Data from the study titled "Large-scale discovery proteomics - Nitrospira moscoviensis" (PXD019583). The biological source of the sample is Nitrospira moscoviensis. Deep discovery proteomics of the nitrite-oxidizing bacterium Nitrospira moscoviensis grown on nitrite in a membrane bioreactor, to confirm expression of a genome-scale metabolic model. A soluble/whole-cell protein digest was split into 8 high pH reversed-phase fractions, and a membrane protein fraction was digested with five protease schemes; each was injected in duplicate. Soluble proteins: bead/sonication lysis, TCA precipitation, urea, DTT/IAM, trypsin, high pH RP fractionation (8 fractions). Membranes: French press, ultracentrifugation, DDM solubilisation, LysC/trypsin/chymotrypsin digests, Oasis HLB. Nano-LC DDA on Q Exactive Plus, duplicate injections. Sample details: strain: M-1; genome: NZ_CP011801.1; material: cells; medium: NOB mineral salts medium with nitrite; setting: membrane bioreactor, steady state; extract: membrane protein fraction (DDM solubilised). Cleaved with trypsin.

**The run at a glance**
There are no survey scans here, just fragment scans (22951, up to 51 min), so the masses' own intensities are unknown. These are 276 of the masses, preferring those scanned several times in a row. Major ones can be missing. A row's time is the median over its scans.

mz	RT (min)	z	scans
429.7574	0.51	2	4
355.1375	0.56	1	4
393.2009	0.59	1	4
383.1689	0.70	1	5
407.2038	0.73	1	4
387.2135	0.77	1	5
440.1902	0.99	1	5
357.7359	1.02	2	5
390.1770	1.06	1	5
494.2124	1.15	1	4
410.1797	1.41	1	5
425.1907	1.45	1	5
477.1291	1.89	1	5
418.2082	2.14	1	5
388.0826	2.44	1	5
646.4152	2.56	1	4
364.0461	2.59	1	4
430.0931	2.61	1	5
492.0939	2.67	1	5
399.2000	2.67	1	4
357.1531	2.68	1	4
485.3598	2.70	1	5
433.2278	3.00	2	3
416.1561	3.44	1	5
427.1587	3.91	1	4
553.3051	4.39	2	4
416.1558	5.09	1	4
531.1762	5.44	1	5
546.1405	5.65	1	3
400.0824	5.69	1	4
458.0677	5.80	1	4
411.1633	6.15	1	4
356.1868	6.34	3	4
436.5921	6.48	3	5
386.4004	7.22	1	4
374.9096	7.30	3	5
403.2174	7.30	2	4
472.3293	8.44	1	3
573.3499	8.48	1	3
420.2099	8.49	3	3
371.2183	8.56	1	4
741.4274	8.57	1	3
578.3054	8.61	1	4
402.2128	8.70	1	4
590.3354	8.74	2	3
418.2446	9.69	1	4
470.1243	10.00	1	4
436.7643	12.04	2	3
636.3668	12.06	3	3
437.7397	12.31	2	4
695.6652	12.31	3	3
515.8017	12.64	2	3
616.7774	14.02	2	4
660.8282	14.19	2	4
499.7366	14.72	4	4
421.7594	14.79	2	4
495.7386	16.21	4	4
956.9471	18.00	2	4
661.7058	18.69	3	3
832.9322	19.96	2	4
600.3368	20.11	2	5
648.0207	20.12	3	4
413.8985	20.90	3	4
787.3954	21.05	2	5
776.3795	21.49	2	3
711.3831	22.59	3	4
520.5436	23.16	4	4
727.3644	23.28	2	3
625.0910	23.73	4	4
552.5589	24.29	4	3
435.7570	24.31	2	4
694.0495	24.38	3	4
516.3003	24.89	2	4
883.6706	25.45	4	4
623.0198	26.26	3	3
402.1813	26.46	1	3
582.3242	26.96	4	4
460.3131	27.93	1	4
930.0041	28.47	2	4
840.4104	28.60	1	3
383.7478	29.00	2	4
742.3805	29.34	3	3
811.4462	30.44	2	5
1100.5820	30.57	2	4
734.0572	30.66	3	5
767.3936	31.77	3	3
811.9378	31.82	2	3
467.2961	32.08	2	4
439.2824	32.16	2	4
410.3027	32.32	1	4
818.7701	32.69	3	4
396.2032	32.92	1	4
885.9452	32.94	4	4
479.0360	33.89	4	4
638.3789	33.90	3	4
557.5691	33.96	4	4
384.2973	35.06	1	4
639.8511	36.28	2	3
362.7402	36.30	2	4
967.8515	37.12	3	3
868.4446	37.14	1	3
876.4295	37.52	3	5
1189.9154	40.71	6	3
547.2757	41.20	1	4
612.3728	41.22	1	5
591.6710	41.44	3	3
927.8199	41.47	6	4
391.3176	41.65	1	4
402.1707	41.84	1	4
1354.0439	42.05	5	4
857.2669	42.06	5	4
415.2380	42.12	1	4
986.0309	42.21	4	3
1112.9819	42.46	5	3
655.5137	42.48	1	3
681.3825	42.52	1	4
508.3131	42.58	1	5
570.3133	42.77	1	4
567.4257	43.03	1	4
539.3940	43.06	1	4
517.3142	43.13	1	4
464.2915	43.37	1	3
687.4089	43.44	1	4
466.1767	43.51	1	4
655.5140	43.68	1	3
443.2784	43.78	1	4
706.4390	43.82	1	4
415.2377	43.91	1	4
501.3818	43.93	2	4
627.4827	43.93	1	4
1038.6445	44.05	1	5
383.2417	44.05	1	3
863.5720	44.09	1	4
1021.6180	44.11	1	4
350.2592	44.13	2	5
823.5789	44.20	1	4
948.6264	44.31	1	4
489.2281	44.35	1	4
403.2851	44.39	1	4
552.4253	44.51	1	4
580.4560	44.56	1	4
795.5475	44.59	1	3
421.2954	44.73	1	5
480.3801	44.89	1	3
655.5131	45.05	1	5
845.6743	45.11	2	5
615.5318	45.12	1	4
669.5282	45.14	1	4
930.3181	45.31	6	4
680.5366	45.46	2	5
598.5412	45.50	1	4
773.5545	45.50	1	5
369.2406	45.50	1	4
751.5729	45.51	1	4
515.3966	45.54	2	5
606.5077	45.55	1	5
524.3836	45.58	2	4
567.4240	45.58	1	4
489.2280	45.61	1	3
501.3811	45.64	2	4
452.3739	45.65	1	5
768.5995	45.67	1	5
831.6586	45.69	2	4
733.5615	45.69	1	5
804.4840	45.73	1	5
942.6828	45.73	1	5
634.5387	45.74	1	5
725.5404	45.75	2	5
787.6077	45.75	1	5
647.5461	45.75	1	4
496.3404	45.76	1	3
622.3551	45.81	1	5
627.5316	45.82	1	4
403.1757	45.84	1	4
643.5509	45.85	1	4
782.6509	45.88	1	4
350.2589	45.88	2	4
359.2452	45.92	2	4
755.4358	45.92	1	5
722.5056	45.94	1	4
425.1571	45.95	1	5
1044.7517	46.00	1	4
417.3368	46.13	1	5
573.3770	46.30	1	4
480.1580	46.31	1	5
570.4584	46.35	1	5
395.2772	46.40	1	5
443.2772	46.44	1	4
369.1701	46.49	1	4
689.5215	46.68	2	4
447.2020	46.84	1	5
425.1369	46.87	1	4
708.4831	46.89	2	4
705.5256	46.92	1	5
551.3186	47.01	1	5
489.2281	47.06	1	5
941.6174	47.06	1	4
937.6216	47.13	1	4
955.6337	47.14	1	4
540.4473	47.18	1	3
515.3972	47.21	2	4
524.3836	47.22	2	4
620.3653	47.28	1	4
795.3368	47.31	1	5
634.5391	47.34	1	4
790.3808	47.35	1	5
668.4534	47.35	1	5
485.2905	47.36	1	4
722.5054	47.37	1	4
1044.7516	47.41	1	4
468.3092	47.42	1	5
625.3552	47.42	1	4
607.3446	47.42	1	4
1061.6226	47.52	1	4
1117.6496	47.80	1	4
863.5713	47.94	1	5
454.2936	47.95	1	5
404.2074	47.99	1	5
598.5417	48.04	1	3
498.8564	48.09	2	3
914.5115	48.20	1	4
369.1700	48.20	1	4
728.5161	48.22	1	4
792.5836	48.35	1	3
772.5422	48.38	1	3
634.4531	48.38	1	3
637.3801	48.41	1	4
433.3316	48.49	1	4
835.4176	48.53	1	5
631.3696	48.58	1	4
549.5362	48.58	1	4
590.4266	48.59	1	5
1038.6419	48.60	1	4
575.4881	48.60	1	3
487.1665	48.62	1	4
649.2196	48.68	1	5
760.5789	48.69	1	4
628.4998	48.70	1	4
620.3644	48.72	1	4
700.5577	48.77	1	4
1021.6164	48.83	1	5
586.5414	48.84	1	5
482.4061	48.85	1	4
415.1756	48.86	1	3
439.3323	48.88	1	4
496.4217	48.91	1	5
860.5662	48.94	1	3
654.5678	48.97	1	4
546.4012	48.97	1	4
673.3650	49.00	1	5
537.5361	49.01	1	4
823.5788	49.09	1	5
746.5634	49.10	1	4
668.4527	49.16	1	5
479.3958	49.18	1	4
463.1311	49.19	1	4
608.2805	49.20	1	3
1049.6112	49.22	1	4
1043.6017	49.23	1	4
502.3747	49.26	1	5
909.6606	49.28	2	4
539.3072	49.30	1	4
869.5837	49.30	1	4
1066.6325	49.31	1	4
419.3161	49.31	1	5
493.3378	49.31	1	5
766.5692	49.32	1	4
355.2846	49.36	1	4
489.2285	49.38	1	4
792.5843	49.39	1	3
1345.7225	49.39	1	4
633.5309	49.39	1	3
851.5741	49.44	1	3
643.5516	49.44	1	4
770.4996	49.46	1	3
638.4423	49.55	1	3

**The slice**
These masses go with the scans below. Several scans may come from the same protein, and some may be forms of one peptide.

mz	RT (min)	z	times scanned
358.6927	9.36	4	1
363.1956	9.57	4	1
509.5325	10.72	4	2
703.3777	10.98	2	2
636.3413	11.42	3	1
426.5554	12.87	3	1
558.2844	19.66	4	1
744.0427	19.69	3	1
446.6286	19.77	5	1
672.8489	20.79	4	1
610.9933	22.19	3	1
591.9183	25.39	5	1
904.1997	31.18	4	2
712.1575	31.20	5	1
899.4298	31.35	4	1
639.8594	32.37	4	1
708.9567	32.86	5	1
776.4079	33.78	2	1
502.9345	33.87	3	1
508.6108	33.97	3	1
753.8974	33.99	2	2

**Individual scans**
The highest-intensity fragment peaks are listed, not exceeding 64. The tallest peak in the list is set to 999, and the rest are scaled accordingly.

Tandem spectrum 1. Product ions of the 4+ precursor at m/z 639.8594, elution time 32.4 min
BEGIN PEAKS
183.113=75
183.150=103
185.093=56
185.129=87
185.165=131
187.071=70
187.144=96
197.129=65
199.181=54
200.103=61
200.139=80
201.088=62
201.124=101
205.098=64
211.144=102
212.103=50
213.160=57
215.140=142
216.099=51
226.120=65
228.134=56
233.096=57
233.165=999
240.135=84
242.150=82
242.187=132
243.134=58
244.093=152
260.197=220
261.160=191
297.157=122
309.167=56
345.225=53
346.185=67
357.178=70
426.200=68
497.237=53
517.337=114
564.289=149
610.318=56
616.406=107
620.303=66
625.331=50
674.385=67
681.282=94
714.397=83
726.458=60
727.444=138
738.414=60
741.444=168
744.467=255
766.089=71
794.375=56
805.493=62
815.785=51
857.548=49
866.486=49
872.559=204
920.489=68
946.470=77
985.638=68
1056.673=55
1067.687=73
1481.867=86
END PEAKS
Best match: LFGSGEDQLKPAGAEALKQVGSILK [90%]
Protein: Putative Outer membrane protein, OmpA/MotB family (NITMOv2_0198, A0A0K2G6R5)
Ion assignments: 260.197 [y2]; 187.144 [y3^2+]; 517.337 [y5]; 616.406 [y6]; 744.467 [y7]; 872.559 [y8]; 985.638 [y9]; 1056.673 [y10]; 1481.867 [y15]; 741.444 [y15^2+]; 805.493 [y16^2+]; 766.089 [y23^3+]; 261.160 [b2]; 242.187 [y2-H2O]; 726.458 [y7-H2O]; 727.444 [y7-NH3]; 233.165 [a2]; 183.113 [int. SI-H2O]; 185.129 [int. AL]; 187.071 [int. GE]; 200.103 [int. AGA]; 200.139 [int. QV-CO]; 201.088 [int. AE]; 201.124 [int. SI]; 205.098 [int. FG]; 216.099 [int. DQ-CO]; 226.120 [int. PAG]; 228.134 [int. QV]; 242.150 [int. QL]; 244.093 [int. DQ]; 297.157 [int. PAGA]; 357.178 [int. DQL]; 426.200 [int. PAGAE]; 497.237 [int. PAGAEA]

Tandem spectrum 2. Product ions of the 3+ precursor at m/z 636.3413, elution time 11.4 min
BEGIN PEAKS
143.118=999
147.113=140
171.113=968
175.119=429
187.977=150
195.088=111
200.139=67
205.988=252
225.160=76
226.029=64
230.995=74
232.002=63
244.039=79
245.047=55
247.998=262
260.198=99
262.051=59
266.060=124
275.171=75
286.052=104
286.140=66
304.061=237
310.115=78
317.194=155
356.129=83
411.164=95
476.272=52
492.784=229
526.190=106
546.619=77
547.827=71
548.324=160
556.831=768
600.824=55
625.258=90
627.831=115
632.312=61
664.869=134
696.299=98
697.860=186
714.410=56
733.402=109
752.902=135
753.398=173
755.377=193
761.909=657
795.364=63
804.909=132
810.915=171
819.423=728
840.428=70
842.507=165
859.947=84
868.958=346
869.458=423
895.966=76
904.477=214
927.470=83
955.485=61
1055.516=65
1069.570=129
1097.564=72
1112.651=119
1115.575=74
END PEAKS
Best match: VAVDGHTDNRPIRSELK [99%]
Protein: Putative Outer membrane protein, OmpA/MotB family (NITMOv2_0198, A0A0K2G6R5)
Ion assignments: 147.113 [y1]; 260.198 [y2]; 476.272 [y4]; 842.507 [y7]; 1112.651 [y9]; 556.831 [y9^2+]; 664.869 [y11^2+]; 733.402 [y12^2+]; 761.909 [y13^2+]; 819.423 [y14^2+]; 546.619 [y14^3+]; 868.958 [y15^2+]; 904.477 [y16^2+]; 171.113 [b2]; 795.364 [b8]; 547.827 [y9-H2O^2+]; 752.902 [y13-H2O^2+]; 753.398 [y13-NH3^2+]; 810.915 [y14-NH3^2+]; 859.947 [y15-H2O^2+]; 895.966 [y16-NH3^2+]; 143.118 [a2]; 195.088 [int. GH]; 286.140 [int. AVD]; 310.115 [int. DGH]; 411.164 [int. DGHT]; 869.458 [y15^2+ isotope]

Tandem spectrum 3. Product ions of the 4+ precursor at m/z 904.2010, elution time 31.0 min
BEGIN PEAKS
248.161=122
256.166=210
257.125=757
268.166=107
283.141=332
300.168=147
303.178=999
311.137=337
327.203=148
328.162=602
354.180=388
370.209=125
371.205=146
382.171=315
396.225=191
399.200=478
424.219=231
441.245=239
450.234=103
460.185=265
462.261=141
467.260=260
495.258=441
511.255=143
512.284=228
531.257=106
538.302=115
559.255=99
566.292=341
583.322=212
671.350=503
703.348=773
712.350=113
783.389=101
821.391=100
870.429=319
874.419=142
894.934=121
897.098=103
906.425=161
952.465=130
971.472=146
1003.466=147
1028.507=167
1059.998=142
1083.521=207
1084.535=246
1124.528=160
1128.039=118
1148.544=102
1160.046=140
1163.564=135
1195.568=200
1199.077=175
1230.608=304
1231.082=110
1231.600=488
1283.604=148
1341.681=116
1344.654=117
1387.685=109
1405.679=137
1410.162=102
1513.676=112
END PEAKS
Best match: AANAALALTEGGLAAAEIH(cam)GYADTRPVM(ox)ANTTDAGR [35%] / anything else [65%]
Protein: Putative Outer membrane protein, OmpA/MotB family (NITMOv2_0198, A0A0K2G6R5), if the peptide is right
Ion assignments: 303.178 [y3]; 1148.544 [y11]; 1405.679 [y13]; 703.348 [y13^2+]; 531.257 [y15^3+]; 906.425 [y17^2+]; 1003.466 [y18^2+]; 1059.998 [y19^2+]; 1124.528 [y20^2+]; 1160.046 [y21^2+]; 1195.568 [y22^2+]; 1231.082 [y23^2+]; 1344.654 [y26^2+]; 257.125 [b3]; 328.162 [b4]; 399.200 [b5]; 512.284 [b6]; 583.322 [b7]; 1084.535 [y11-CH4SO]; 1387.685 [y13-H2O]; 671.350 [y13-CH4SO^2+]; 874.419 [y17-CH4SO^2+]; 1163.564 [y22-CH4SO^2+]; 1199.077 [y23-CH4SO^2+]; 311.137 [b4-NH3]; 382.171 [b5-NH3]; 495.258 [b6-NH3]; 566.292 [b7-NH3]; 300.168 [a4]; 371.205 [a5]; 256.166 [int. AAL]; 327.203 [int. AALA]; 370.209 [int. NAAL]

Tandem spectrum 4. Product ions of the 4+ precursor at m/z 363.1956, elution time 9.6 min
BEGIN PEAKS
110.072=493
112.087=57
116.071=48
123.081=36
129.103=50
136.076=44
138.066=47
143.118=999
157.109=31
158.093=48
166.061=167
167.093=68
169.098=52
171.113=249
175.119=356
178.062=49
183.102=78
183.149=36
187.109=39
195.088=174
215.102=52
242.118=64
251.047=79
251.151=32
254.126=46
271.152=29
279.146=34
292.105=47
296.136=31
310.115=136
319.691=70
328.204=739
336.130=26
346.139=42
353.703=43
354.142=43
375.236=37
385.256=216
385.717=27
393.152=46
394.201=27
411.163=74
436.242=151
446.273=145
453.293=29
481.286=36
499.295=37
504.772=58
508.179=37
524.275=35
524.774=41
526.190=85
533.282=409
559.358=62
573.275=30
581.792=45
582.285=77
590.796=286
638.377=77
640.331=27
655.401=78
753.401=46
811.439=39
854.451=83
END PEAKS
Against scan 2, this peptide measures about 457.25 Da lighter. Shared peaks include scan 2's b2. Shifted by that mass, divided by the ion's charge: scan 2's y7 to 385.256 (y3 here), y9 to 655.401 (y5 here), y9^2+ to 328.204 (y5^2+ here), y11^2+ to 436.242 (y7^2+ here), y12^2+ to 504.772 (y8^2+ here).
Best match: VAVDGHTDNRPIR [99%]
Protein: Putative Outer membrane protein, OmpA/MotB family (NITMOv2_0198, A0A0K2G6R5)
Ion assignments: 175.119 [y1]; 385.256 [y3]; 655.401 [y5]; 328.204 [y5^2+]; 385.717 [y6^2+]; 436.242 [y7^2+]; 504.772 [y8^2+]; 533.282 [y9^2+]; 590.796 [y10^2+]; 394.201 [y10^3+]; 640.331 [y11^2+]; 171.113 [b2]; 157.109 [y1-H2O]; 158.093 [y1-NH3]; 638.377 [y5-NH3]; 319.691 [y5-NH3^2+]; 753.401 [y6-NH3]; 854.451 [y7-NH3]; 524.275 [y9-H2O^2+]; 524.774 [y9-NH3^2+]; 582.285 [y10-NH3^2+]; 573.275 [b11-NH3^2+]; 143.118 [a2]; 167.093 [int. GH-CO]; 187.109 [int. VD-CO]; 195.088 [int. GH]; 215.102 [int. VD]; 271.152 [int. NR]; 296.136 [int. GHT]; 310.115 [int. DGH]; 336.130 [int. HTD-H2O]; 354.142 [int. HTD]; 411.163 [int. DGHT]; 481.286 [int. NRPI]; 110.072 [imm H]; 112.087 [imm R-NH3]

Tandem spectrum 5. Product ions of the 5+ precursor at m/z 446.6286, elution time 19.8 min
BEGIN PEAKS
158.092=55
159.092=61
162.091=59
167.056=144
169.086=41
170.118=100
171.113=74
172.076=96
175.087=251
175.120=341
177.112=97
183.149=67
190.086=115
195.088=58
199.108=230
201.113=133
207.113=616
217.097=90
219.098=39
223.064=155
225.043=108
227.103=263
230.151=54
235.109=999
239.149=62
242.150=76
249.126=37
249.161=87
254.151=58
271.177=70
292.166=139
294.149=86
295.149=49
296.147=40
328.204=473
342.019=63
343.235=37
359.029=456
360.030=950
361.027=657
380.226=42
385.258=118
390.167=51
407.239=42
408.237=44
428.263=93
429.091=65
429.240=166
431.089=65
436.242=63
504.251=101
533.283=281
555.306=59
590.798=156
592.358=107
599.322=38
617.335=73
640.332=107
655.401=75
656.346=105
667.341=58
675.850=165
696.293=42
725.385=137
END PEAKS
Against scan 4, the neutral mass is about 779.35 Da heavier. Shared peaks include scan 4's y1, y3, y5, y5^2+, y7^2+, y9^2+, y10^2+ and y11^2+.
Best match: DFPEYKVAVDGHTDNRPIR [99%]
Protein: Putative Outer membrane protein, OmpA/MotB family (NITMOv2_0198, A0A0K2G6R5)
Ion assignments: 175.120 [y1]; 385.258 [y3]; 655.401 [y5]; 328.204 [y5^2+]; 436.242 [y7^2+]; 533.283 [y9^2+]; 590.798 [y10^2+]; 640.332 [y11^2+]; 675.850 [y12^2+]; 725.385 [y13^2+]; 656.346 [y17^3+]; 158.092 [y1-NH3]; 667.341 [y12-NH3^2+]; 235.109 [a2]; 390.167 [int. PEY]; 617.335 [int. PEYKV]

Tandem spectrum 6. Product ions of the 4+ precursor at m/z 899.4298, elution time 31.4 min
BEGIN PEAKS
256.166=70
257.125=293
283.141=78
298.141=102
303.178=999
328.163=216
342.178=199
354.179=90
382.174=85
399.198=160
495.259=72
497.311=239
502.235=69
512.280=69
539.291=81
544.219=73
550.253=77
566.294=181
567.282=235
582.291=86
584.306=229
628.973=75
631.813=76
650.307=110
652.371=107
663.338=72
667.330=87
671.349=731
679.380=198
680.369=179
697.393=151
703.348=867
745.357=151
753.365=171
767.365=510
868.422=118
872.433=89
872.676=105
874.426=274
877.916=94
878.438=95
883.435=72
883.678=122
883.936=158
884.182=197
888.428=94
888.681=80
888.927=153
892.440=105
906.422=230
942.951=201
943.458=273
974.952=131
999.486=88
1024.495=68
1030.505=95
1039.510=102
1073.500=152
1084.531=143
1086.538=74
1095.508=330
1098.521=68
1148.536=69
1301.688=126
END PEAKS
Best match: AANAALALTEGGLAAAEIHGYADTRPVM(ox)ANTTDAGR and a calcium ion in place of two protons (+37.947 Da), position not fixed by the fragments [40%] / anything else [60%]
Protein: Putative Outer membrane protein, OmpA/MotB family (NITMOv2_0198, A0A0K2G6R5), if the peptide is right
Ion assignments: 303.178 [y3]; 1148.536 [y11]; 703.348 [y13^2+]; 877.916 [y16^2+]; 906.422 [y17^2+]; 974.952 [y18^2+]; 650.307 [y18^3+]; 257.125 [b3]; 328.163 [b4]; 399.198 [b5]; 512.280 [b6]; 892.440 [b19^2+]; 1095.508 [b23^2+]; 671.349 [y13-CH4SO^2+]; 874.426 [y17-CH4SO^2+]; 942.951 [y18-CH4SO^2+]; 382.174 [b5-NH3]; 495.259 [b6-NH3]; 566.294 [b7-NH3]; 679.380 [b8-NH3]; 883.435 [b19-H2O^2+]; 883.936 [b19-NH3^2+]; 256.166 [int. AAL]; 943.458 [y18-CH4SO^2+ isotope]

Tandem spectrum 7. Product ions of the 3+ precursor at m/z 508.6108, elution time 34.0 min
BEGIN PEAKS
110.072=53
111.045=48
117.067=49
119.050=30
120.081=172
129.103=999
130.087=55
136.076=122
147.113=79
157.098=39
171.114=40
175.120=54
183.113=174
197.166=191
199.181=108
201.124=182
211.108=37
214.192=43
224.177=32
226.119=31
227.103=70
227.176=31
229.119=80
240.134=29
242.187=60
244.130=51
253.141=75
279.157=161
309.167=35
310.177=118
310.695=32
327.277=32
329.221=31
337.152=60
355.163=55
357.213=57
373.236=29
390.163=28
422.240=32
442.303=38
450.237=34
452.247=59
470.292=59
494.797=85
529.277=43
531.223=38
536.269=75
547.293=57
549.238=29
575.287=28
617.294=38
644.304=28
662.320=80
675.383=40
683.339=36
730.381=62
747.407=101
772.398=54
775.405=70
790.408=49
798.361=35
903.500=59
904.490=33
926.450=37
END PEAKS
Best match: QVGSILKDFPEYK [99%]
Protein: Putative Outer membrane protein, OmpA/MotB family (NITMOv2_0198, A0A0K2G6R5)
Ion assignments: 147.113 [y1]; 310.177 [y2]; 536.269 [y4]; 683.339 [y5]; 798.361 [y6]; 926.450 [y7]; 129.103 [y1-H2O]; 130.087 [y1-NH3]; 211.108 [b2-NH3]; 355.163 [b4-NH3]; 120.081 [imm F]; 136.076 [imm Y]

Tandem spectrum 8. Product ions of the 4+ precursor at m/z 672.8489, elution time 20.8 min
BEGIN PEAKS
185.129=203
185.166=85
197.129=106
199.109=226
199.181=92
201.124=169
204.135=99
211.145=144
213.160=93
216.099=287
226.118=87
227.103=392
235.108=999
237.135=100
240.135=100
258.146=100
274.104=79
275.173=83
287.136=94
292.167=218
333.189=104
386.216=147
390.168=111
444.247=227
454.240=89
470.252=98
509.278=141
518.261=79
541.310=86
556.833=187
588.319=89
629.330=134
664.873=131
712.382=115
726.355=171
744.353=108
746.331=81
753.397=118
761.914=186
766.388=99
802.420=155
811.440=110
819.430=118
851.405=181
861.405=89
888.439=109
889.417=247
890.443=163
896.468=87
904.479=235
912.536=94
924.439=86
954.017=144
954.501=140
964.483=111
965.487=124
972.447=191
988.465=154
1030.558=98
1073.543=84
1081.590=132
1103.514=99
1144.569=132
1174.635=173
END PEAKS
Best match: DFPEYKVAVDGHTDNRPIRSELK at M+2 [90%]
Protein: Putative Outer membrane protein, OmpA/MotB family (NITMOv2_0198, A0A0K2G6R5)
Ion assignments: 556.833 [y9^2+]; 664.873 [y11^2+]; 761.914 [y13^2+]; 819.430 [y14^2+]; 904.479 [y16^2+]; 954.017 [y17^2+]; 753.397 [y13-NH3^2+]; 235.108 [a2]; 390.168 [int. PEY]; 518.261 [int. PEYK]

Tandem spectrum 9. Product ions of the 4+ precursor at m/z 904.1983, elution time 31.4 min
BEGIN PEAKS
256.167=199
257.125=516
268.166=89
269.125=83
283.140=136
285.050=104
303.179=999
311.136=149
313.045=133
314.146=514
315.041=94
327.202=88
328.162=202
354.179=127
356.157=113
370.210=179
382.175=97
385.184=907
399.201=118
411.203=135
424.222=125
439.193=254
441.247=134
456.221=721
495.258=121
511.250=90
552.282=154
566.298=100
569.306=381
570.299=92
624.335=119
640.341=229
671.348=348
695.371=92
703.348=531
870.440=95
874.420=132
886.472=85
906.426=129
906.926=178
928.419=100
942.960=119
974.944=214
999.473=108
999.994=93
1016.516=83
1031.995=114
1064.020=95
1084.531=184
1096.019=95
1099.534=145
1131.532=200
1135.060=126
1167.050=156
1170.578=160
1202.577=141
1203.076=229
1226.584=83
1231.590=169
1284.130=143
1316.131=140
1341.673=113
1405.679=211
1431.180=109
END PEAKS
Best match: (cam)-AANAALALTEGGLAAAEIHGYADTRPVM(ox)ANTTDAGR [40%] / anything else [60%]
Protein: Putative Outer membrane protein, OmpA/MotB family (NITMOv2_0198, A0A0K2G6R5), if the peptide is right
Ion assignments: 303.179 [y3]; 1405.679 [y13]; 703.348 [y13^2+]; 906.426 [y17^2+]; 974.944 [y18^2+]; 1096.019 [y20^2+]; 1131.532 [y21^2+]; 1167.050 [y22^2+]; 1202.577 [y23^2+]; 1316.131 [y26^2+]; 1431.180 [y28^2+]; 314.146 [b3]; 385.184 [b4]; 456.221 [b5]; 569.306 [b6]; 640.341 [b7]; 671.348 [y13-CH4SO^2+]; 874.420 [y17-CH4SO^2+]; 1064.020 [y20-CH4SO^2+]; 1099.534 [y21-CH4SO^2+]; 1135.060 [y22-CH4SO^2+]; 1170.578 [y23-CH4SO^2+]; 1284.130 [y26-CH4SO^2+]; 439.193 [b5-NH3]; 552.282 [b6-NH3]; 256.167 [int. AAL]; 257.125 [int. ANA]; 327.202 [int. AALA]; 328.162 [int. ANAA]; 370.210 [int. NAAL]; 906.926 [y17^2+ isotope]; 1203.076 [y23^2+ isotope]

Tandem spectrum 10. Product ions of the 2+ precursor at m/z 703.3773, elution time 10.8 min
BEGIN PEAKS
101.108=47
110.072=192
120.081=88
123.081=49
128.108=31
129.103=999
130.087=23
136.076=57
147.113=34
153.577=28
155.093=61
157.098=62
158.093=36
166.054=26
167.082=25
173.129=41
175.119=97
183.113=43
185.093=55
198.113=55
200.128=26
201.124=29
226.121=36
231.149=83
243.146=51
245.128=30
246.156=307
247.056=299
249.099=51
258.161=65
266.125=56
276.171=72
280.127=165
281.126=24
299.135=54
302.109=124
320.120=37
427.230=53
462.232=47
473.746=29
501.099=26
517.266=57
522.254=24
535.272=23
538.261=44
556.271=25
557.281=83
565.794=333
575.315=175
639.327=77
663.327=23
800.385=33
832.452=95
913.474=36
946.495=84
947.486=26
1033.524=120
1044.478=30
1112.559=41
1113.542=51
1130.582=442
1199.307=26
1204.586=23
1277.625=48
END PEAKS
Best match: KFPSNKELSEAR [99%]
Protein: Putative Outer membrane protein, OmpA/MotB family (NITMOv2_0198, A0A0K2G6R5)
Ion assignments: 175.119 [y1]; 246.156 [y2]; 462.232 [y4]; 575.315 [y5]; 832.452 [y7]; 946.495 [y8]; 473.746 [y8^2+]; 1033.524 [y9]; 517.266 [y9^2+]; 1130.582 [y10]; 565.794 [y10^2+]; 639.327 [y11^2+]; 276.171 [b2]; 158.093 [y1-NH3]; 1112.559 [y10-H2O]; 1113.542 [y10-NH3]; 258.161 [b2-H2O]; 101.108 [a1]; 157.098 [int. PS-CO]; 167.082 [int. PS-H2O]; 185.093 [int. PS]; 243.146 [int. NK]; 245.128 [int. FP]; 281.126 [int. PSN-H2O]; 299.135 [int. PSN]; 427.230 [int. PSNK]; 556.271 [int. PSNKE]; 120.081 [imm F]
Probable co-eluting peptide: VTAGYLHQETGTK (2+), giving 147.113 [y1]; 201.124 [b2]; 535.272 [y5]; 663.327 [y6]; 800.385 [y7]; 913.474 [y8]

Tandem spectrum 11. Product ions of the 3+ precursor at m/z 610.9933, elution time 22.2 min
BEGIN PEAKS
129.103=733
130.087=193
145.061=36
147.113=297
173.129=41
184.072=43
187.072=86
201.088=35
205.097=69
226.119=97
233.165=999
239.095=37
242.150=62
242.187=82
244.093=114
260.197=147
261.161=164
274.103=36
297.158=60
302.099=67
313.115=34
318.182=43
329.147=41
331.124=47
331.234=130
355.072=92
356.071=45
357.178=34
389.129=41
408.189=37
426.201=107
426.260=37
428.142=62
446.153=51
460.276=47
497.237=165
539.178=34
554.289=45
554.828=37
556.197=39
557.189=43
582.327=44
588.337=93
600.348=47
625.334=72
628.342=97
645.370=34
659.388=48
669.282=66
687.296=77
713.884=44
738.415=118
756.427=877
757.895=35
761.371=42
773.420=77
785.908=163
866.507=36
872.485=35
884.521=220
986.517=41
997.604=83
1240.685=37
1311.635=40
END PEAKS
Relative to scan 1, this peptide measures about 725.45 Da lighter. The peaks in common include that scan's b2 and y2. Shifted by that mass: that scan's y8 to 147.113 (y1 here), y15 to 756.427 (y8 here).
Best match: LFGSGEDQLKPAGAEALK [99%]
Protein: Putative Outer membrane protein, OmpA/MotB family (NITMOv2_0198, A0A0K2G6R5)
Ion assignments: 147.113 [y1]; 260.197 [y2]; 331.234 [y3]; 460.276 [y4]; 588.337 [y6]; 756.427 [y8]; 884.521 [y9]; 997.604 [y10]; 1240.685 [y12]; 713.884 [y14^2+]; 785.908 [y16^2+]; 261.161 [b2]; 318.182 [b3]; 129.103 [y1-H2O]; 130.087 [y1-NH3]; 242.187 [y2-H2O]; 738.415 [y8-H2O]; 866.507 [y9-H2O]; 554.828 [y11-NH3^2+]; 233.165 [a2]; 145.061 [int. GS]; 187.072 [int. GE]; 201.088 [int. AE]; 205.097 [int. FG]; 226.119 [int. PAG]; 242.150 [int. QL]; 244.093 [int. DQ]; 274.103 [int. SGE]; 297.158 [int. PAGA]; 302.099 [int. GED]; 329.147 [int. AGAE]; 331.124 [int. GSGE]; 357.178 [int. DQL]; 389.129 [int. SGED]; 426.201 [int. PAGAE]; 497.237 [int. PAGAEA]

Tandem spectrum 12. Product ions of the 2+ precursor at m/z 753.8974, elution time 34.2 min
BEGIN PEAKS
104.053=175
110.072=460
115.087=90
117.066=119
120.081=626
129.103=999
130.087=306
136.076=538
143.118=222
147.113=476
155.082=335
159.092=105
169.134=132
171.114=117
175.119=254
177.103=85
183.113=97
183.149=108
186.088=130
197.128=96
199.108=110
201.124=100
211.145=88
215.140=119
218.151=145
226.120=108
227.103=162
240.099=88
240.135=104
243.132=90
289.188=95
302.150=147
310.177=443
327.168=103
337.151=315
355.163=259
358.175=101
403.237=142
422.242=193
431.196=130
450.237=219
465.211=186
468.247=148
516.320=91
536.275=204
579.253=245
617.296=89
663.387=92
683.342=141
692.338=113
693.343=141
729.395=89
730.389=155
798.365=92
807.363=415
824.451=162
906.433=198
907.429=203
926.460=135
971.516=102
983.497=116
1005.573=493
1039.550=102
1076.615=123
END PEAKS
Compared with scan 7, this peptide measures about 17.03 Da lighter. Shared peaks include scan 7's y1, y2, y4, y5, y6 and y7.
Best match: (pyro)-QVGSILKDFPEYK [99%]
Protein: Putative Outer membrane protein, OmpA/MotB family (NITMOv2_0198, A0A0K2G6R5)
Ion assignments: 147.113 [y1]; 310.177 [y2]; 536.275 [y4]; 683.342 [y5]; 798.365 [y6]; 926.460 [y7]; 1039.550 [y8]; 355.163 [b4]; 468.247 [b5]; 824.451 [b8]; 971.516 [b9]; 129.103 [y1-H2O]; 130.087 [y1-NH3]; 337.151 [b4-H2O]; 450.237 [b5-H2O]; 183.113 [a2]; 240.135 [a3]; 327.168 [a4]; 120.081 [imm F]; 136.076 [imm Y]

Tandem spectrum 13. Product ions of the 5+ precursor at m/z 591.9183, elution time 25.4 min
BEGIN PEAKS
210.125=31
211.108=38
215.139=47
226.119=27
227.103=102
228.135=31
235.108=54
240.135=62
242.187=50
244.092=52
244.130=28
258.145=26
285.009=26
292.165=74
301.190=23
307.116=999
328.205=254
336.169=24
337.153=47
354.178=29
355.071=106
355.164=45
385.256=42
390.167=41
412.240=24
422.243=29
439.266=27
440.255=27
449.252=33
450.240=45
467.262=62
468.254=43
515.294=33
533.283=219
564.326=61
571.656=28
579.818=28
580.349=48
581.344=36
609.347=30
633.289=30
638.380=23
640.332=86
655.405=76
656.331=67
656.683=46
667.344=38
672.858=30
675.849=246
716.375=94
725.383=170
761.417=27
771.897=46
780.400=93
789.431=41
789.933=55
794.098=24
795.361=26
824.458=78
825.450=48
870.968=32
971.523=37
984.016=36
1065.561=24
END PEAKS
Best match: QVGSILKDFPEYKVAVDGHTDNRPIR at M+1 [90%]
Protein: Putative Outer membrane protein, OmpA/MotB family (NITMOv2_0198, A0A0K2G6R5)
Ion assignments: 385.256 [y3]; 655.405 [y5]; 328.205 [y5^2+]; 1065.561 [y9]; 533.283 [y9^2+]; 640.332 [y11^2+]; 675.849 [y12^2+]; 725.383 [y13^2+]; 789.431 [y14^2+]; 870.968 [y15^2+]; 984.016 [y17^2+]; 228.135 [b2]; 638.380 [y5-NH3]; 667.344 [y12-NH3^2+]; 716.375 [y13-H2O^2+]; 210.125 [b2-H2O]; 211.108 [b2-NH3]; 354.178 [b4-H2O]; 355.164 [b4-NH3]; 467.262 [b5-H2O]; 580.349 [b6-H2O]; 824.458 [b8-NH3]; 412.240 [b8-H2O^2+]; 971.523 [b9-NH3]; 227.103 [int. PE]; 240.135 [int. GSI-H2O]; 242.187 [int. LK]; 244.130 [int. KD]; 258.145 [int. GSI]; 292.165 [int. YK]; 390.167 [int. PEY]; 789.933 [y14^2+ isotope]

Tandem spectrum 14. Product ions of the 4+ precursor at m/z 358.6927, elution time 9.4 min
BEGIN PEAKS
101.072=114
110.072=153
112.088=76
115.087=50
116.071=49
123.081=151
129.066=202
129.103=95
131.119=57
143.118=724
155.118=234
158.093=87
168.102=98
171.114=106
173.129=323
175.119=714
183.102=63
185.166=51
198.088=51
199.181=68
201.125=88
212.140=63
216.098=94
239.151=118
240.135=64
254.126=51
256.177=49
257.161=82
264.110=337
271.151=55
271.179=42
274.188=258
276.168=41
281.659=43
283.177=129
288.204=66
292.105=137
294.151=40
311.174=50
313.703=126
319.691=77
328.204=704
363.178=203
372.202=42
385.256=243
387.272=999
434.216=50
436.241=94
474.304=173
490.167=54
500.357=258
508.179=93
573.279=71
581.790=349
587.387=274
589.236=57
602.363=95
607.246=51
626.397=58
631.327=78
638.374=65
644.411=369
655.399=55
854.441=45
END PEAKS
Relative to scan 4, the neutral mass is about 18.01 Da lighter. Shared peaks include scan 4's b2, y1, y3, y5, y5^2+ and y7^2+. Moved by the same mass, divided by the ion's charge: scan 4's y10^2+ to 581.790, y11^2+ to 631.327.
Best match: VAVD(-h2o)GHTDNRPIR [85%] / anything else [15%]
Protein: Putative Outer membrane protein, OmpA/MotB family (NITMOv2_0198, A0A0K2G6R5)
Ion assignments: 175.119 [y1]; 288.204 [y2]; 385.256 [y3]; 271.179 [y4^2+]; 655.399 [y5]; 328.204 [y5^2+]; 436.241 [y7^2+]; 581.790 [y10^2+]; 631.327 [y11^2+]; 171.114 [b2]; 158.093 [y1-NH3]; 638.374 [y5-NH3]; 319.691 [y5-NH3^2+]; 854.441 [y7-NH3]; 573.279 [y10-NH3^2+]; 143.118 [a2]; 292.105 [int. D(-h2o)GH]; 110.072 [imm H]; 112.088 [imm R-NH3]

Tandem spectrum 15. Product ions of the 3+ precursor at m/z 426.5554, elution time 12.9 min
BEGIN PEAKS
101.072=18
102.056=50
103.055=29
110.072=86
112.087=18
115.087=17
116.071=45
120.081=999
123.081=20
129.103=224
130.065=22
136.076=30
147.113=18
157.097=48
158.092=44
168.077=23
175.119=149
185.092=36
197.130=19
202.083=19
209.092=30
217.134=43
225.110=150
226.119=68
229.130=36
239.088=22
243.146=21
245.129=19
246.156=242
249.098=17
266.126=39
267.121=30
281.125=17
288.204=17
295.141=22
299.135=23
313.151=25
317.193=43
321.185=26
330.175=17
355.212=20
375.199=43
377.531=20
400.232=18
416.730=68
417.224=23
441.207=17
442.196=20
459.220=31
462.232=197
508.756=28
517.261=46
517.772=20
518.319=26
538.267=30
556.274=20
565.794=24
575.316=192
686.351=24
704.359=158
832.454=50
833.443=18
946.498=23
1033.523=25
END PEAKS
Against scan 10, the neutral mass is about 128.10 Da lighter. The peaks in common include that scan's y1, y2, y4, y5, y7, y8, y9 and y10^2+.
Best match: FPSNKELSEAR [99%]
Protein: Putative Outer membrane protein, OmpA/MotB family (NITMOv2_0198, A0A0K2G6R5)
Ion assignments: 175.119 [y1]; 246.156 [y2]; 375.199 [y3]; 462.232 [y4]; 575.316 [y5]; 704.359 [y6]; 832.454 [y7]; 416.730 [y7^2+]; 946.498 [y8]; 1033.523 [y9]; 565.794 [y10^2+]; 377.531 [y10^3+]; 245.129 [b2]; 158.092 [y1-NH3]; 229.130 [y2-NH3]; 686.351 [y6-H2O]; 508.756 [y9-NH3^2+]; 217.134 [a2]; 157.097 [int. PS-CO]; 185.092 [int. PS]; 202.083 [int. SN]; 243.146 [int. NK]; 281.125 [int. PSN-H2O]; 299.135 [int. PSN]; 330.175 [int. SNK]; 459.220 [int. SNKE]; 556.274 [int. PSNKE]; 102.056 [imm E]; 112.087 [imm R-NH3]; 120.081 [imm F]

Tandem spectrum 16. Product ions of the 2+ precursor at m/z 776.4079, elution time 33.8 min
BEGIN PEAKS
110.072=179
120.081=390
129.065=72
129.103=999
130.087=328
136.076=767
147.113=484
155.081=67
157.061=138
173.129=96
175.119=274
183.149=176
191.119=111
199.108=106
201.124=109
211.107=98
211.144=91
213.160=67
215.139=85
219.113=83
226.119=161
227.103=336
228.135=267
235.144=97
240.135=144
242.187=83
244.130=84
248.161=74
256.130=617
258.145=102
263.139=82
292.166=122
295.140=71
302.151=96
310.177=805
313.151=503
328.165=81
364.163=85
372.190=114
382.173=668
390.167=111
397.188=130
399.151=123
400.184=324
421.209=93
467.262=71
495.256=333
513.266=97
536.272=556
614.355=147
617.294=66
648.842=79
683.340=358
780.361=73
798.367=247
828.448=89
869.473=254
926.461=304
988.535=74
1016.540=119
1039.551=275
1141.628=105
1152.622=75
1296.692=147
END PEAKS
Against scan 7, the neutral mass is about 27.99 Da heavier. Shared peaks include scan 7's y1, y2, y4, y5, y6 and y7.
Best match: (fo)-QVGSILKDFPEYK [90%]
Protein: Putative Outer membrane protein, OmpA/MotB family (NITMOv2_0198, A0A0K2G6R5)
Ion assignments: 147.113 [y1]; 310.177 [y2]; 536.272 [y4]; 683.340 [y5]; 798.367 [y6]; 926.461 [y7]; 1039.551 [y8]; 1152.622 [y9]; 1296.692 [y11]; 648.842 [y11^2+]; 157.061 [b1]; 256.130 [b2]; 313.151 [b3]; 400.184 [b4]; 513.266 [b5]; 869.473 [b8]; 1016.540 [b9]; 129.103 [y1-H2O]; 130.087 [y1-NH3]; 292.166 [y2-H2O]; 421.209 [y3-H2O]; 780.361 [y6-H2O]; 295.140 [b3-H2O]; 382.173 [b4-H2O]; 495.256 [b5-H2O]; 129.065 [a1]; 228.135 [a2]; 372.190 [a4]; 173.129 [int. SI-CO]; 199.108 [int. PE-CO]; 201.124 [int. SI]; 227.103 [int. PE]; 240.135 [int. GSI-H2O]; 242.187 [int. LK]; 244.130 [int. KD]; 258.145 [int. GSI]; 390.167 [int. PEY]; 120.081 [imm F]; 136.076 [imm Y]

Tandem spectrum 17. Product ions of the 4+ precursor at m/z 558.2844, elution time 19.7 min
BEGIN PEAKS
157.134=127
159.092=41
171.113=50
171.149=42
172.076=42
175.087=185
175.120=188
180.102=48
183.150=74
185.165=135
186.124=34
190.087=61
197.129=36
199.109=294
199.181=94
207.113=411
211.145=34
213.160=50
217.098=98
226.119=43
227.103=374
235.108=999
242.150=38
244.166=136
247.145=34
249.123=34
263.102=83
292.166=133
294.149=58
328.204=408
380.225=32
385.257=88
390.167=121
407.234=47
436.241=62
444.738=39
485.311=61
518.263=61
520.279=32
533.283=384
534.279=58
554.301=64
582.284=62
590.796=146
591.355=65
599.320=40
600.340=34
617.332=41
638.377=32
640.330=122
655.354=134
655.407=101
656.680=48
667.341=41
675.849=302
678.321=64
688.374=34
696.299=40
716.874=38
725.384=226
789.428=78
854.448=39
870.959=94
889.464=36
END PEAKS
Best match: DFPEYKVAVDGHTDNRPIR at M+1 [99%]
Protein: Putative Outer membrane protein, OmpA/MotB family (NITMOv2_0198, A0A0K2G6R5)
Ion assignments: 175.120 [y1]; 385.257 [y3]; 655.407 [y5]; 328.204 [y5^2+]; 436.241 [y7^2+]; 533.283 [y9^2+]; 590.796 [y10^2+]; 640.330 [y11^2+]; 675.849 [y12^2+]; 725.384 [y13^2+]; 789.428 [y14^2+]; 870.959 [y15^2+]; 263.102 [b2]; 638.377 [y5-NH3]; 854.448 [y7-NH3]; 582.284 [y10-NH3^2+]; 667.341 [y12-NH3^2+]; 716.874 [y13-NH3^2+]; 235.108 [a2]; 171.113 [int. VA]; 183.150 [int. PI-CO]; 199.109 [int. PE-CO]; 211.145 [int. PI]; 227.103 [int. PE]; 292.166 [int. YK]; 390.167 [int. PEY]; 518.263 [int. PEYK]; 520.279 [int. EYKV]; 617.332 [int. PEYKV]

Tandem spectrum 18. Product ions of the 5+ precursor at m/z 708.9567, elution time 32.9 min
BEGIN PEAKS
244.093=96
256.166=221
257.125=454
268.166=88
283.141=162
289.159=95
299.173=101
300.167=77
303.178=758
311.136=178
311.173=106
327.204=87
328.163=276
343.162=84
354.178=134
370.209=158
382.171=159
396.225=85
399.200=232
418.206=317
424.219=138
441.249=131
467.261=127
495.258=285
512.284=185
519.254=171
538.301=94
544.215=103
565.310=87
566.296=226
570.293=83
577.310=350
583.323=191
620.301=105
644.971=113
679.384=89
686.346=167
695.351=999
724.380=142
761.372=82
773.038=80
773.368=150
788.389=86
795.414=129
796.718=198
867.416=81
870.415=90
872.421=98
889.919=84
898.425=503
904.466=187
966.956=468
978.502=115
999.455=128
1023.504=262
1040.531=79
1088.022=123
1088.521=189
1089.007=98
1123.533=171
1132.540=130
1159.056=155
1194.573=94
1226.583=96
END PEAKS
Best match: AANAALALTEGGLAAAEIHGYADTRPVMANTTDAGR [99%]
Protein: Putative Outer membrane protein, OmpA/MotB family (NITMOv2_0198, A0A0K2G6R5)
Ion assignments: 303.178 [y3]; 418.206 [y4]; 519.254 [y5]; 620.301 [y6]; 1132.540 [y11]; 695.351 [y13^2+]; 788.389 [y15^2+]; 898.425 [y17^2+]; 966.956 [y18^2+]; 644.971 [y18^3+]; 1023.504 [y19^2+]; 1088.022 [y20^2+]; 1123.533 [y21^2+]; 1159.056 [y22^2+]; 773.038 [y22^3+]; 1194.573 [y23^2+]; 796.718 [y23^3+]; 872.421 [y26^3+]; 257.125 [b3]; 328.163 [b4]; 399.200 [b5]; 512.284 [b6]; 583.323 [b7]; 1040.531 [b12]; 686.346 [y13-H2O^2+]; 889.919 [y17-NH3^2+]; 311.136 [b4-NH3]; 382.171 [b5-NH3]; 495.258 [b6-NH3]; 565.310 [b7-H2O]; 566.296 [b7-NH3]; 679.384 [b8-NH3]; 300.167 [a4]; 244.093 [int. EGG]; 256.166 [int. AAL]; 299.173 [int. GGLA]; 327.204 [int. AALA]; 343.162 [int. AAAE]; 370.209 [int. NAAL]; 773.368 [y22^3+ isotope]; 1088.521 [y20^2+ isotope]

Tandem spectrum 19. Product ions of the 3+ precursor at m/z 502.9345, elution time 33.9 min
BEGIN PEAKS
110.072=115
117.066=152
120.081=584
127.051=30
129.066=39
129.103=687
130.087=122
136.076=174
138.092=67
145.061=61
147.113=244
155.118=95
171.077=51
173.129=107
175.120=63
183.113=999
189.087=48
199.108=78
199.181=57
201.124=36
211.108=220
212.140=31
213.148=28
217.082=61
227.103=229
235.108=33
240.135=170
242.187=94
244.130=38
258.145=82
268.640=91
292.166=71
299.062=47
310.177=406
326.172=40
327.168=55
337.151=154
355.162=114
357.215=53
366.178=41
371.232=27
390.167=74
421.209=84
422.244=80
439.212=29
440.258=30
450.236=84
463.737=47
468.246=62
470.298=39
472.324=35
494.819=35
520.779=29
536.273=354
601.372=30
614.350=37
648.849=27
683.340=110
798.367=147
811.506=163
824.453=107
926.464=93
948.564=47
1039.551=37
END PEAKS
Same neutral mass as scan 12, in a different charge state and at about the same time. Recurring here: scan 12's b8, y1, y2, y4, y5, y6, y7 and y8.
Best match: (pyro)-QVGSILKDFPEYK [99%]
Protein: Putative Outer membrane protein, OmpA/MotB family (NITMOv2_0198, A0A0K2G6R5)
Ion assignments: 147.113 [y1]; 310.177 [y2]; 536.273 [y4]; 268.640 [y4^2+]; 683.340 [y5]; 798.367 [y6]; 926.464 [y7]; 463.737 [y7^2+]; 1039.551 [y8]; 648.849 [y11^2+]; 211.108 [b2]; 355.162 [b4]; 468.246 [b5]; 824.453 [b8]; 129.103 [y1-H2O]; 130.087 [y1-NH3]; 292.166 [y2-H2O]; 421.209 [y3-H2O]; 337.151 [b4-H2O]; 450.236 [b5-H2O]; 183.113 [a2]; 240.135 [a3]; 327.168 [a4]; 117.066 [int. GS-CO]; 127.051 [int. GS-H2O]; 145.061 [int. GS]; 173.129 [int. SI-CO]; 199.108 [int. PE-CO]; 201.124 [int. SI]; 227.103 [int. PE]; 242.187 [int. LK]; 244.130 [int. KD]; 258.145 [int. GSI]; 357.215 [int. LKD]; 371.232 [int. GSIL]; 390.167 [int. PEY]; 470.298 [int. ILKD]; 120.081 [imm F]; 136.076 [imm Y]

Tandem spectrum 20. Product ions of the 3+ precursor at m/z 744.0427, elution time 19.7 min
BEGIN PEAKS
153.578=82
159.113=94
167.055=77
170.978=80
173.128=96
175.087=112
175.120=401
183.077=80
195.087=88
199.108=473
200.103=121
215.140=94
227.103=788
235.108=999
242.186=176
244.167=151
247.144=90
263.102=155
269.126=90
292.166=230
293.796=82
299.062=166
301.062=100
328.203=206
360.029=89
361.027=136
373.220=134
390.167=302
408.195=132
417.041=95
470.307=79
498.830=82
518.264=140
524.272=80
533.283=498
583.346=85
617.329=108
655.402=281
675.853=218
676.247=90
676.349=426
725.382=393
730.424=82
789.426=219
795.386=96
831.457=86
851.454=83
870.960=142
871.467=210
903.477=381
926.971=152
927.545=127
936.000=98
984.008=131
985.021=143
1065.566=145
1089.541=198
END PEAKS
Best match: DFPEYKVAVDGHTDNRPIR at M+1 [99%]
Protein: Putative Outer membrane protein, OmpA/MotB family (NITMOv2_0198, A0A0K2G6R5)
Ion assignments: 175.120 [y1]; 655.402 [y5]; 328.203 [y5^2+]; 871.467 [y7]; 1065.566 [y9]; 533.283 [y9^2+]; 675.853 [y12^2+]; 725.382 [y13^2+]; 789.426 [y14^2+]; 870.960 [y15^2+]; 984.008 [y17^2+]; 263.102 [b2]; 524.272 [y9-H2O^2+]; 926.971 [y16-NH3^2+]; 235.108 [a2]; 390.167 [int. PEY]; 518.264 [int. PEYK]; 617.329 [int. PEYKV]; 676.349 [y12^2+ isotope]

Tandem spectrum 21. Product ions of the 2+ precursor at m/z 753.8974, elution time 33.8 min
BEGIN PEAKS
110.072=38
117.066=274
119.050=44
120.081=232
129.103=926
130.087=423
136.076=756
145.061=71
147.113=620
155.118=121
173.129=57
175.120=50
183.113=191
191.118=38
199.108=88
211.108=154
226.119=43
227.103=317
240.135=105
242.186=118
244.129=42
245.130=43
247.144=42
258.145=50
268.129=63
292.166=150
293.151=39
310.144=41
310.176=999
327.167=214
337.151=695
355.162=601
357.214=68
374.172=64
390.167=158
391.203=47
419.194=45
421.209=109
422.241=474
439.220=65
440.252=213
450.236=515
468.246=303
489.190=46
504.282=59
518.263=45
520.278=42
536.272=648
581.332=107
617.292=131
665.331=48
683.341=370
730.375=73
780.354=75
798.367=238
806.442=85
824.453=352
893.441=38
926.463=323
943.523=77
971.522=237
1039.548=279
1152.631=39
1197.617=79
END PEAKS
Same precursor as scan 12 and at about the same time. Recurring here: that scan's b9, y1, y2, y4, y5, y6, y7 and y8.
Best match: (pyro)-QVGSILKDFPEYK [99%]
Protein: Putative Outer membrane protein, OmpA/MotB family (NITMOv2_0198, A0A0K2G6R5)
Ion assignments: 147.113 [y1]; 310.176 [y2]; 439.220 [y3]; 536.272 [y4]; 683.341 [y5]; 798.367 [y6]; 926.463 [y7]; 1039.548 [y8]; 520.278 [y8^2+]; 1152.631 [y9]; 211.108 [b2]; 268.129 [b3]; 355.162 [b4]; 468.246 [b5]; 581.332 [b6]; 824.453 [b8]; 971.522 [b9]; 1197.617 [b11]; 129.103 [y1-H2O]; 130.087 [y1-NH3]; 292.166 [y2-H2O]; 293.151 [y2-NH3]; 421.209 [y3-H2O]; 518.263 [y4-H2O]; 665.331 [y5-H2O]; 780.354 [y6-H2O]; 337.151 [b4-H2O]; 450.236 [b5-H2O]; 806.442 [b8-H2O]; 183.113 [a2]; 240.135 [a3]; 327.167 [a4]; 440.252 [a5]; 943.523 [a9]; 117.066 [int. GS-CO]; 145.061 [int. GS]; 199.108 [int. PE-CO]; 227.103 [int. PE]; 242.186 [int. LK]; 244.129 [int. KD]; 245.130 [int. FP]; 258.145 [int. GSI]; 357.214 [int. LKD]; 374.172 [int. FPE]; 390.167 [int. PEY]; 504.282 [int. LKDF]; 120.081 [imm F]; 136.076 [imm Y]

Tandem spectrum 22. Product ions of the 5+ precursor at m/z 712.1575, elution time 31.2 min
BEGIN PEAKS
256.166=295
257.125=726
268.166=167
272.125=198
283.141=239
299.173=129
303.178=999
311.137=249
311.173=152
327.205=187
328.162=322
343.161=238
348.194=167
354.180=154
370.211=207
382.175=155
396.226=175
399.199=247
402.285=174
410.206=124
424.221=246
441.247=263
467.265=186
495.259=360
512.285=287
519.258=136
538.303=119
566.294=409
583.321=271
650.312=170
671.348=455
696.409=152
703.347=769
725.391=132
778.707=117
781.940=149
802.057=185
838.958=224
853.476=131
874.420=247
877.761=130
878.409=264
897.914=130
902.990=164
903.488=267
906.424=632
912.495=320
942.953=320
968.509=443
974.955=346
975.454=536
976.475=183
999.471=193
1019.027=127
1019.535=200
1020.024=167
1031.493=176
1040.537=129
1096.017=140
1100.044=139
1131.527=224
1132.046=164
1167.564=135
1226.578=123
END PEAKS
Compared with scan 18, this peptide measures about 16.00 Da heavier. The peaks in common include scan 18's b3, b4, b5, b6, b7, b12, y3 and y5. Moved by the same mass, divided by the ion's charge: scan 18's y13^2+ to 703.347, y17^2+ to 906.424, y18^2+ to 974.955, y18^3+ to 650.312, y19^2+ to 1031.493.
Best match: AANAALALTEGGLAAAEIHGYADTRPVM(ox)ANTTDAGR [99%]
Protein: Putative Outer membrane protein, OmpA/MotB family (NITMOv2_0198, A0A0K2G6R5)
Ion assignments: 303.178 [y3]; 519.258 [y5]; 703.347 [y13^2+]; 906.424 [y17^2+]; 974.955 [y18^2+]; 650.312 [y18^3+]; 1031.493 [y19^2+]; 1096.017 [y20^2+]; 1131.527 [y21^2+]; 802.057 [y23^3+]; 877.761 [y26^3+]; 257.125 [b3]; 328.162 [b4]; 399.199 [b5]; 512.285 [b6]; 583.321 [b7]; 696.409 [b8]; 1040.537 [b12]; 1019.027 [b22^2+]; 671.348 [y13-CH4SO^2+]; 874.420 [y17-CH4SO^2+]; 897.914 [y17-NH3^2+]; 942.953 [y18-CH4SO^2+]; 311.137 [b4-NH3]; 382.175 [b5-NH3]; 495.259 [b6-NH3]; 566.294 [b7-NH3]; 256.166 [int. AAL]; 272.125 [int. AAE]; 299.173 [int. GGLA]; 327.205 [int. AALA]; 343.161 [int. AAAE]; 370.211 [int. NAAL]; 975.454 [y18^2+ isotope]; 1019.535 [b22^2+ isotope]

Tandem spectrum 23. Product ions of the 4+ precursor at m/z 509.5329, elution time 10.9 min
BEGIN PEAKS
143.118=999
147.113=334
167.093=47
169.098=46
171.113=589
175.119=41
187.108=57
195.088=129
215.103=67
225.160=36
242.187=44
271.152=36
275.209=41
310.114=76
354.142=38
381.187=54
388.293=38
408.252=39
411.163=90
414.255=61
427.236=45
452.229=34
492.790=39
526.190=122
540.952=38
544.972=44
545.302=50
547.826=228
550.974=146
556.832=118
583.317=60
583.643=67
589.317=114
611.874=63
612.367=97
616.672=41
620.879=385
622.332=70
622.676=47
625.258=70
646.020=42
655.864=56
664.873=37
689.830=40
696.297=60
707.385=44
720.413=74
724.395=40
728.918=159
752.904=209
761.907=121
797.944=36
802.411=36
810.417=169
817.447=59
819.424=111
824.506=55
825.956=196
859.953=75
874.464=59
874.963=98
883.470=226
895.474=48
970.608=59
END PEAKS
Relative to scan 2, the neutral mass is about 128.10 Da heavier. Recurring here: scan 2's b2 and y1. Moved by the same mass, divided by the ion's charge: scan 2's y2 to 388.293 (y3 here), y7 to 970.608 (y8 here), y9^2+ to 620.879 (y10^2+ here), y11^2+ to 728.918 (y12^2+ here), y13^2+ to 825.956 (y14^2+ here).
Best match: VAVDGHTDNRPIRSELKK [99%]
Protein: Putative Outer membrane protein, OmpA/MotB family (NITMOv2_0198, A0A0K2G6R5)
Ion assignments: 147.113 [y1]; 275.209 [y2]; 388.293 [y3]; 970.608 [y8]; 620.879 [y10^2+]; 414.255 [y10^3+]; 728.918 [y12^2+]; 825.956 [y14^2+]; 550.974 [y14^3+]; 883.470 [y15^2+]; 589.317 [y15^3+]; 646.020 [y17^3+]; 171.113 [b2]; 611.874 [y10-H2O^2+]; 612.367 [y10-NH3^2+]; 817.447 [y14-NH3^2+]; 874.464 [y15-H2O^2+]; 874.963 [y15-NH3^2+]; 143.118 [a2]; 242.187 [a3]; 167.093 [int. GH-CO]; 187.108 [int. VD-CO]; 195.088 [int. GH]; 215.103 [int. VD]; 271.152 [int. NR]; 310.114 [int. DGH]; 354.142 [int. HTD]; 411.163 [int. DGHT]; 583.317 [int. PIRSE]

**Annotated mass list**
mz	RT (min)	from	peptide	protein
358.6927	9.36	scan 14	VAVD(-h2o)GHTDNRPIR	Putative Outer membrane protein, OmpA/MotB family (A0A0K2G6R5)
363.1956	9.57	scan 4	VAVDGHTDNRPIR	Putative Outer membrane protein, OmpA/MotB family (A0A0K2G6R5)
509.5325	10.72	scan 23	VAVDGHTDNRPIRSELKK	Putative Outer membrane protein, OmpA/MotB family (A0A0K2G6R5)
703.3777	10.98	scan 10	KFPSNKELSEAR	Putative Outer membrane protein, OmpA/MotB family (A0A0K2G6R5)
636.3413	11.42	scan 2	VAVDGHTDNRPIRSELK	Putative Outer membrane protein, OmpA/MotB family (A0A0K2G6R5)
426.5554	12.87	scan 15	FPSNKELSEAR	Putative Outer membrane protein, OmpA/MotB family (A0A0K2G6R5)
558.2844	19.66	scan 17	DFPEYKVAVDGHTDNRPIR at M+1	Putative Outer membrane protein, OmpA/MotB family (A0A0K2G6R5)
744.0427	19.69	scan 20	DFPEYKVAVDGHTDNRPIR at M+1	Putative Outer membrane protein, OmpA/MotB family (A0A0K2G6R5)
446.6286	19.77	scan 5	DFPEYKVAVDGHTDNRPIR	Putative Outer membrane protein, OmpA/MotB family (A0A0K2G6R5)
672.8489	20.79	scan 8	DFPEYKVAVDGHTDNRPIRSELK at M+2	Putative Outer membrane protein, OmpA/MotB family (A0A0K2G6R5)
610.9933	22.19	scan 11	LFGSGEDQLKPAGAEALK	Putative Outer membrane protein, OmpA/MotB family (A0A0K2G6R5)
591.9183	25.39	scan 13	QVGSILKDFPEYKVAVDGHTDNRPIR at M+1	Putative Outer membrane protein, OmpA/MotB family (A0A0K2G6R5)
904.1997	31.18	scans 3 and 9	(cam)-AANAALALTEGGLAAAEIHGYADTRPVM(ox)ANTTDAGR (only a guess)	Putative Outer membrane protein, OmpA/MotB family (A0A0K2G6R5), if the peptide is right
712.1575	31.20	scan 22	AANAALALTEGGLAAAEIHGYADTRPVM(ox)ANTTDAGR	Putative Outer membrane protein, OmpA/MotB family (A0A0K2G6R5)
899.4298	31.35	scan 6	AANAALALTEGGLAAAEIHGYADTRPVM(ox)ANTTDAGR and a calcium ion in place of two protons (+37.947 Da), position not fixed by the fragments (only a guess)	Putative Outer membrane protein, OmpA/MotB family (A0A0K2G6R5), if the peptide is right
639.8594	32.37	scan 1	LFGSGEDQLKPAGAEALKQVGSILK	Putative Outer membrane protein, OmpA/MotB family (A0A0K2G6R5)
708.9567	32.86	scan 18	AANAALALTEGGLAAAEIHGYADTRPVMANTTDAGR	Putative Outer membrane protein, OmpA/MotB family (A0A0K2G6R5)
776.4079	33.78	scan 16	(fo)-QVGSILKDFPEYK	Putative Outer membrane protein, OmpA/MotB family (A0A0K2G6R5)
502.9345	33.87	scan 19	(pyro)-QVGSILKDFPEYK	Putative Outer membrane protein, OmpA/MotB family (A0A0K2G6R5)
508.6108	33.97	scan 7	QVGSILKDFPEYK	Putative Outer membrane protein, OmpA/MotB family (A0A0K2G6R5)
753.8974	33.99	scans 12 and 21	(pyro)-QVGSILKDFPEYK	Putative Outer membrane protein, OmpA/MotB family (A0A0K2G6R5)

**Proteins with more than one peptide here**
- Scans 1, 2, 4, 5, 7, 8, 10, 11, 12, 13, 14, 15, 16, 17, 18, 19, 20, 21, 22 and 23: 12 peptides of Putative Outer membrane protein, OmpA/MotB family (NITMOv2_0198, A0A0K2G6R5). These scans cover residues 307-403 of its 415 residues. Scans 3, 6 and 9 may belong here too.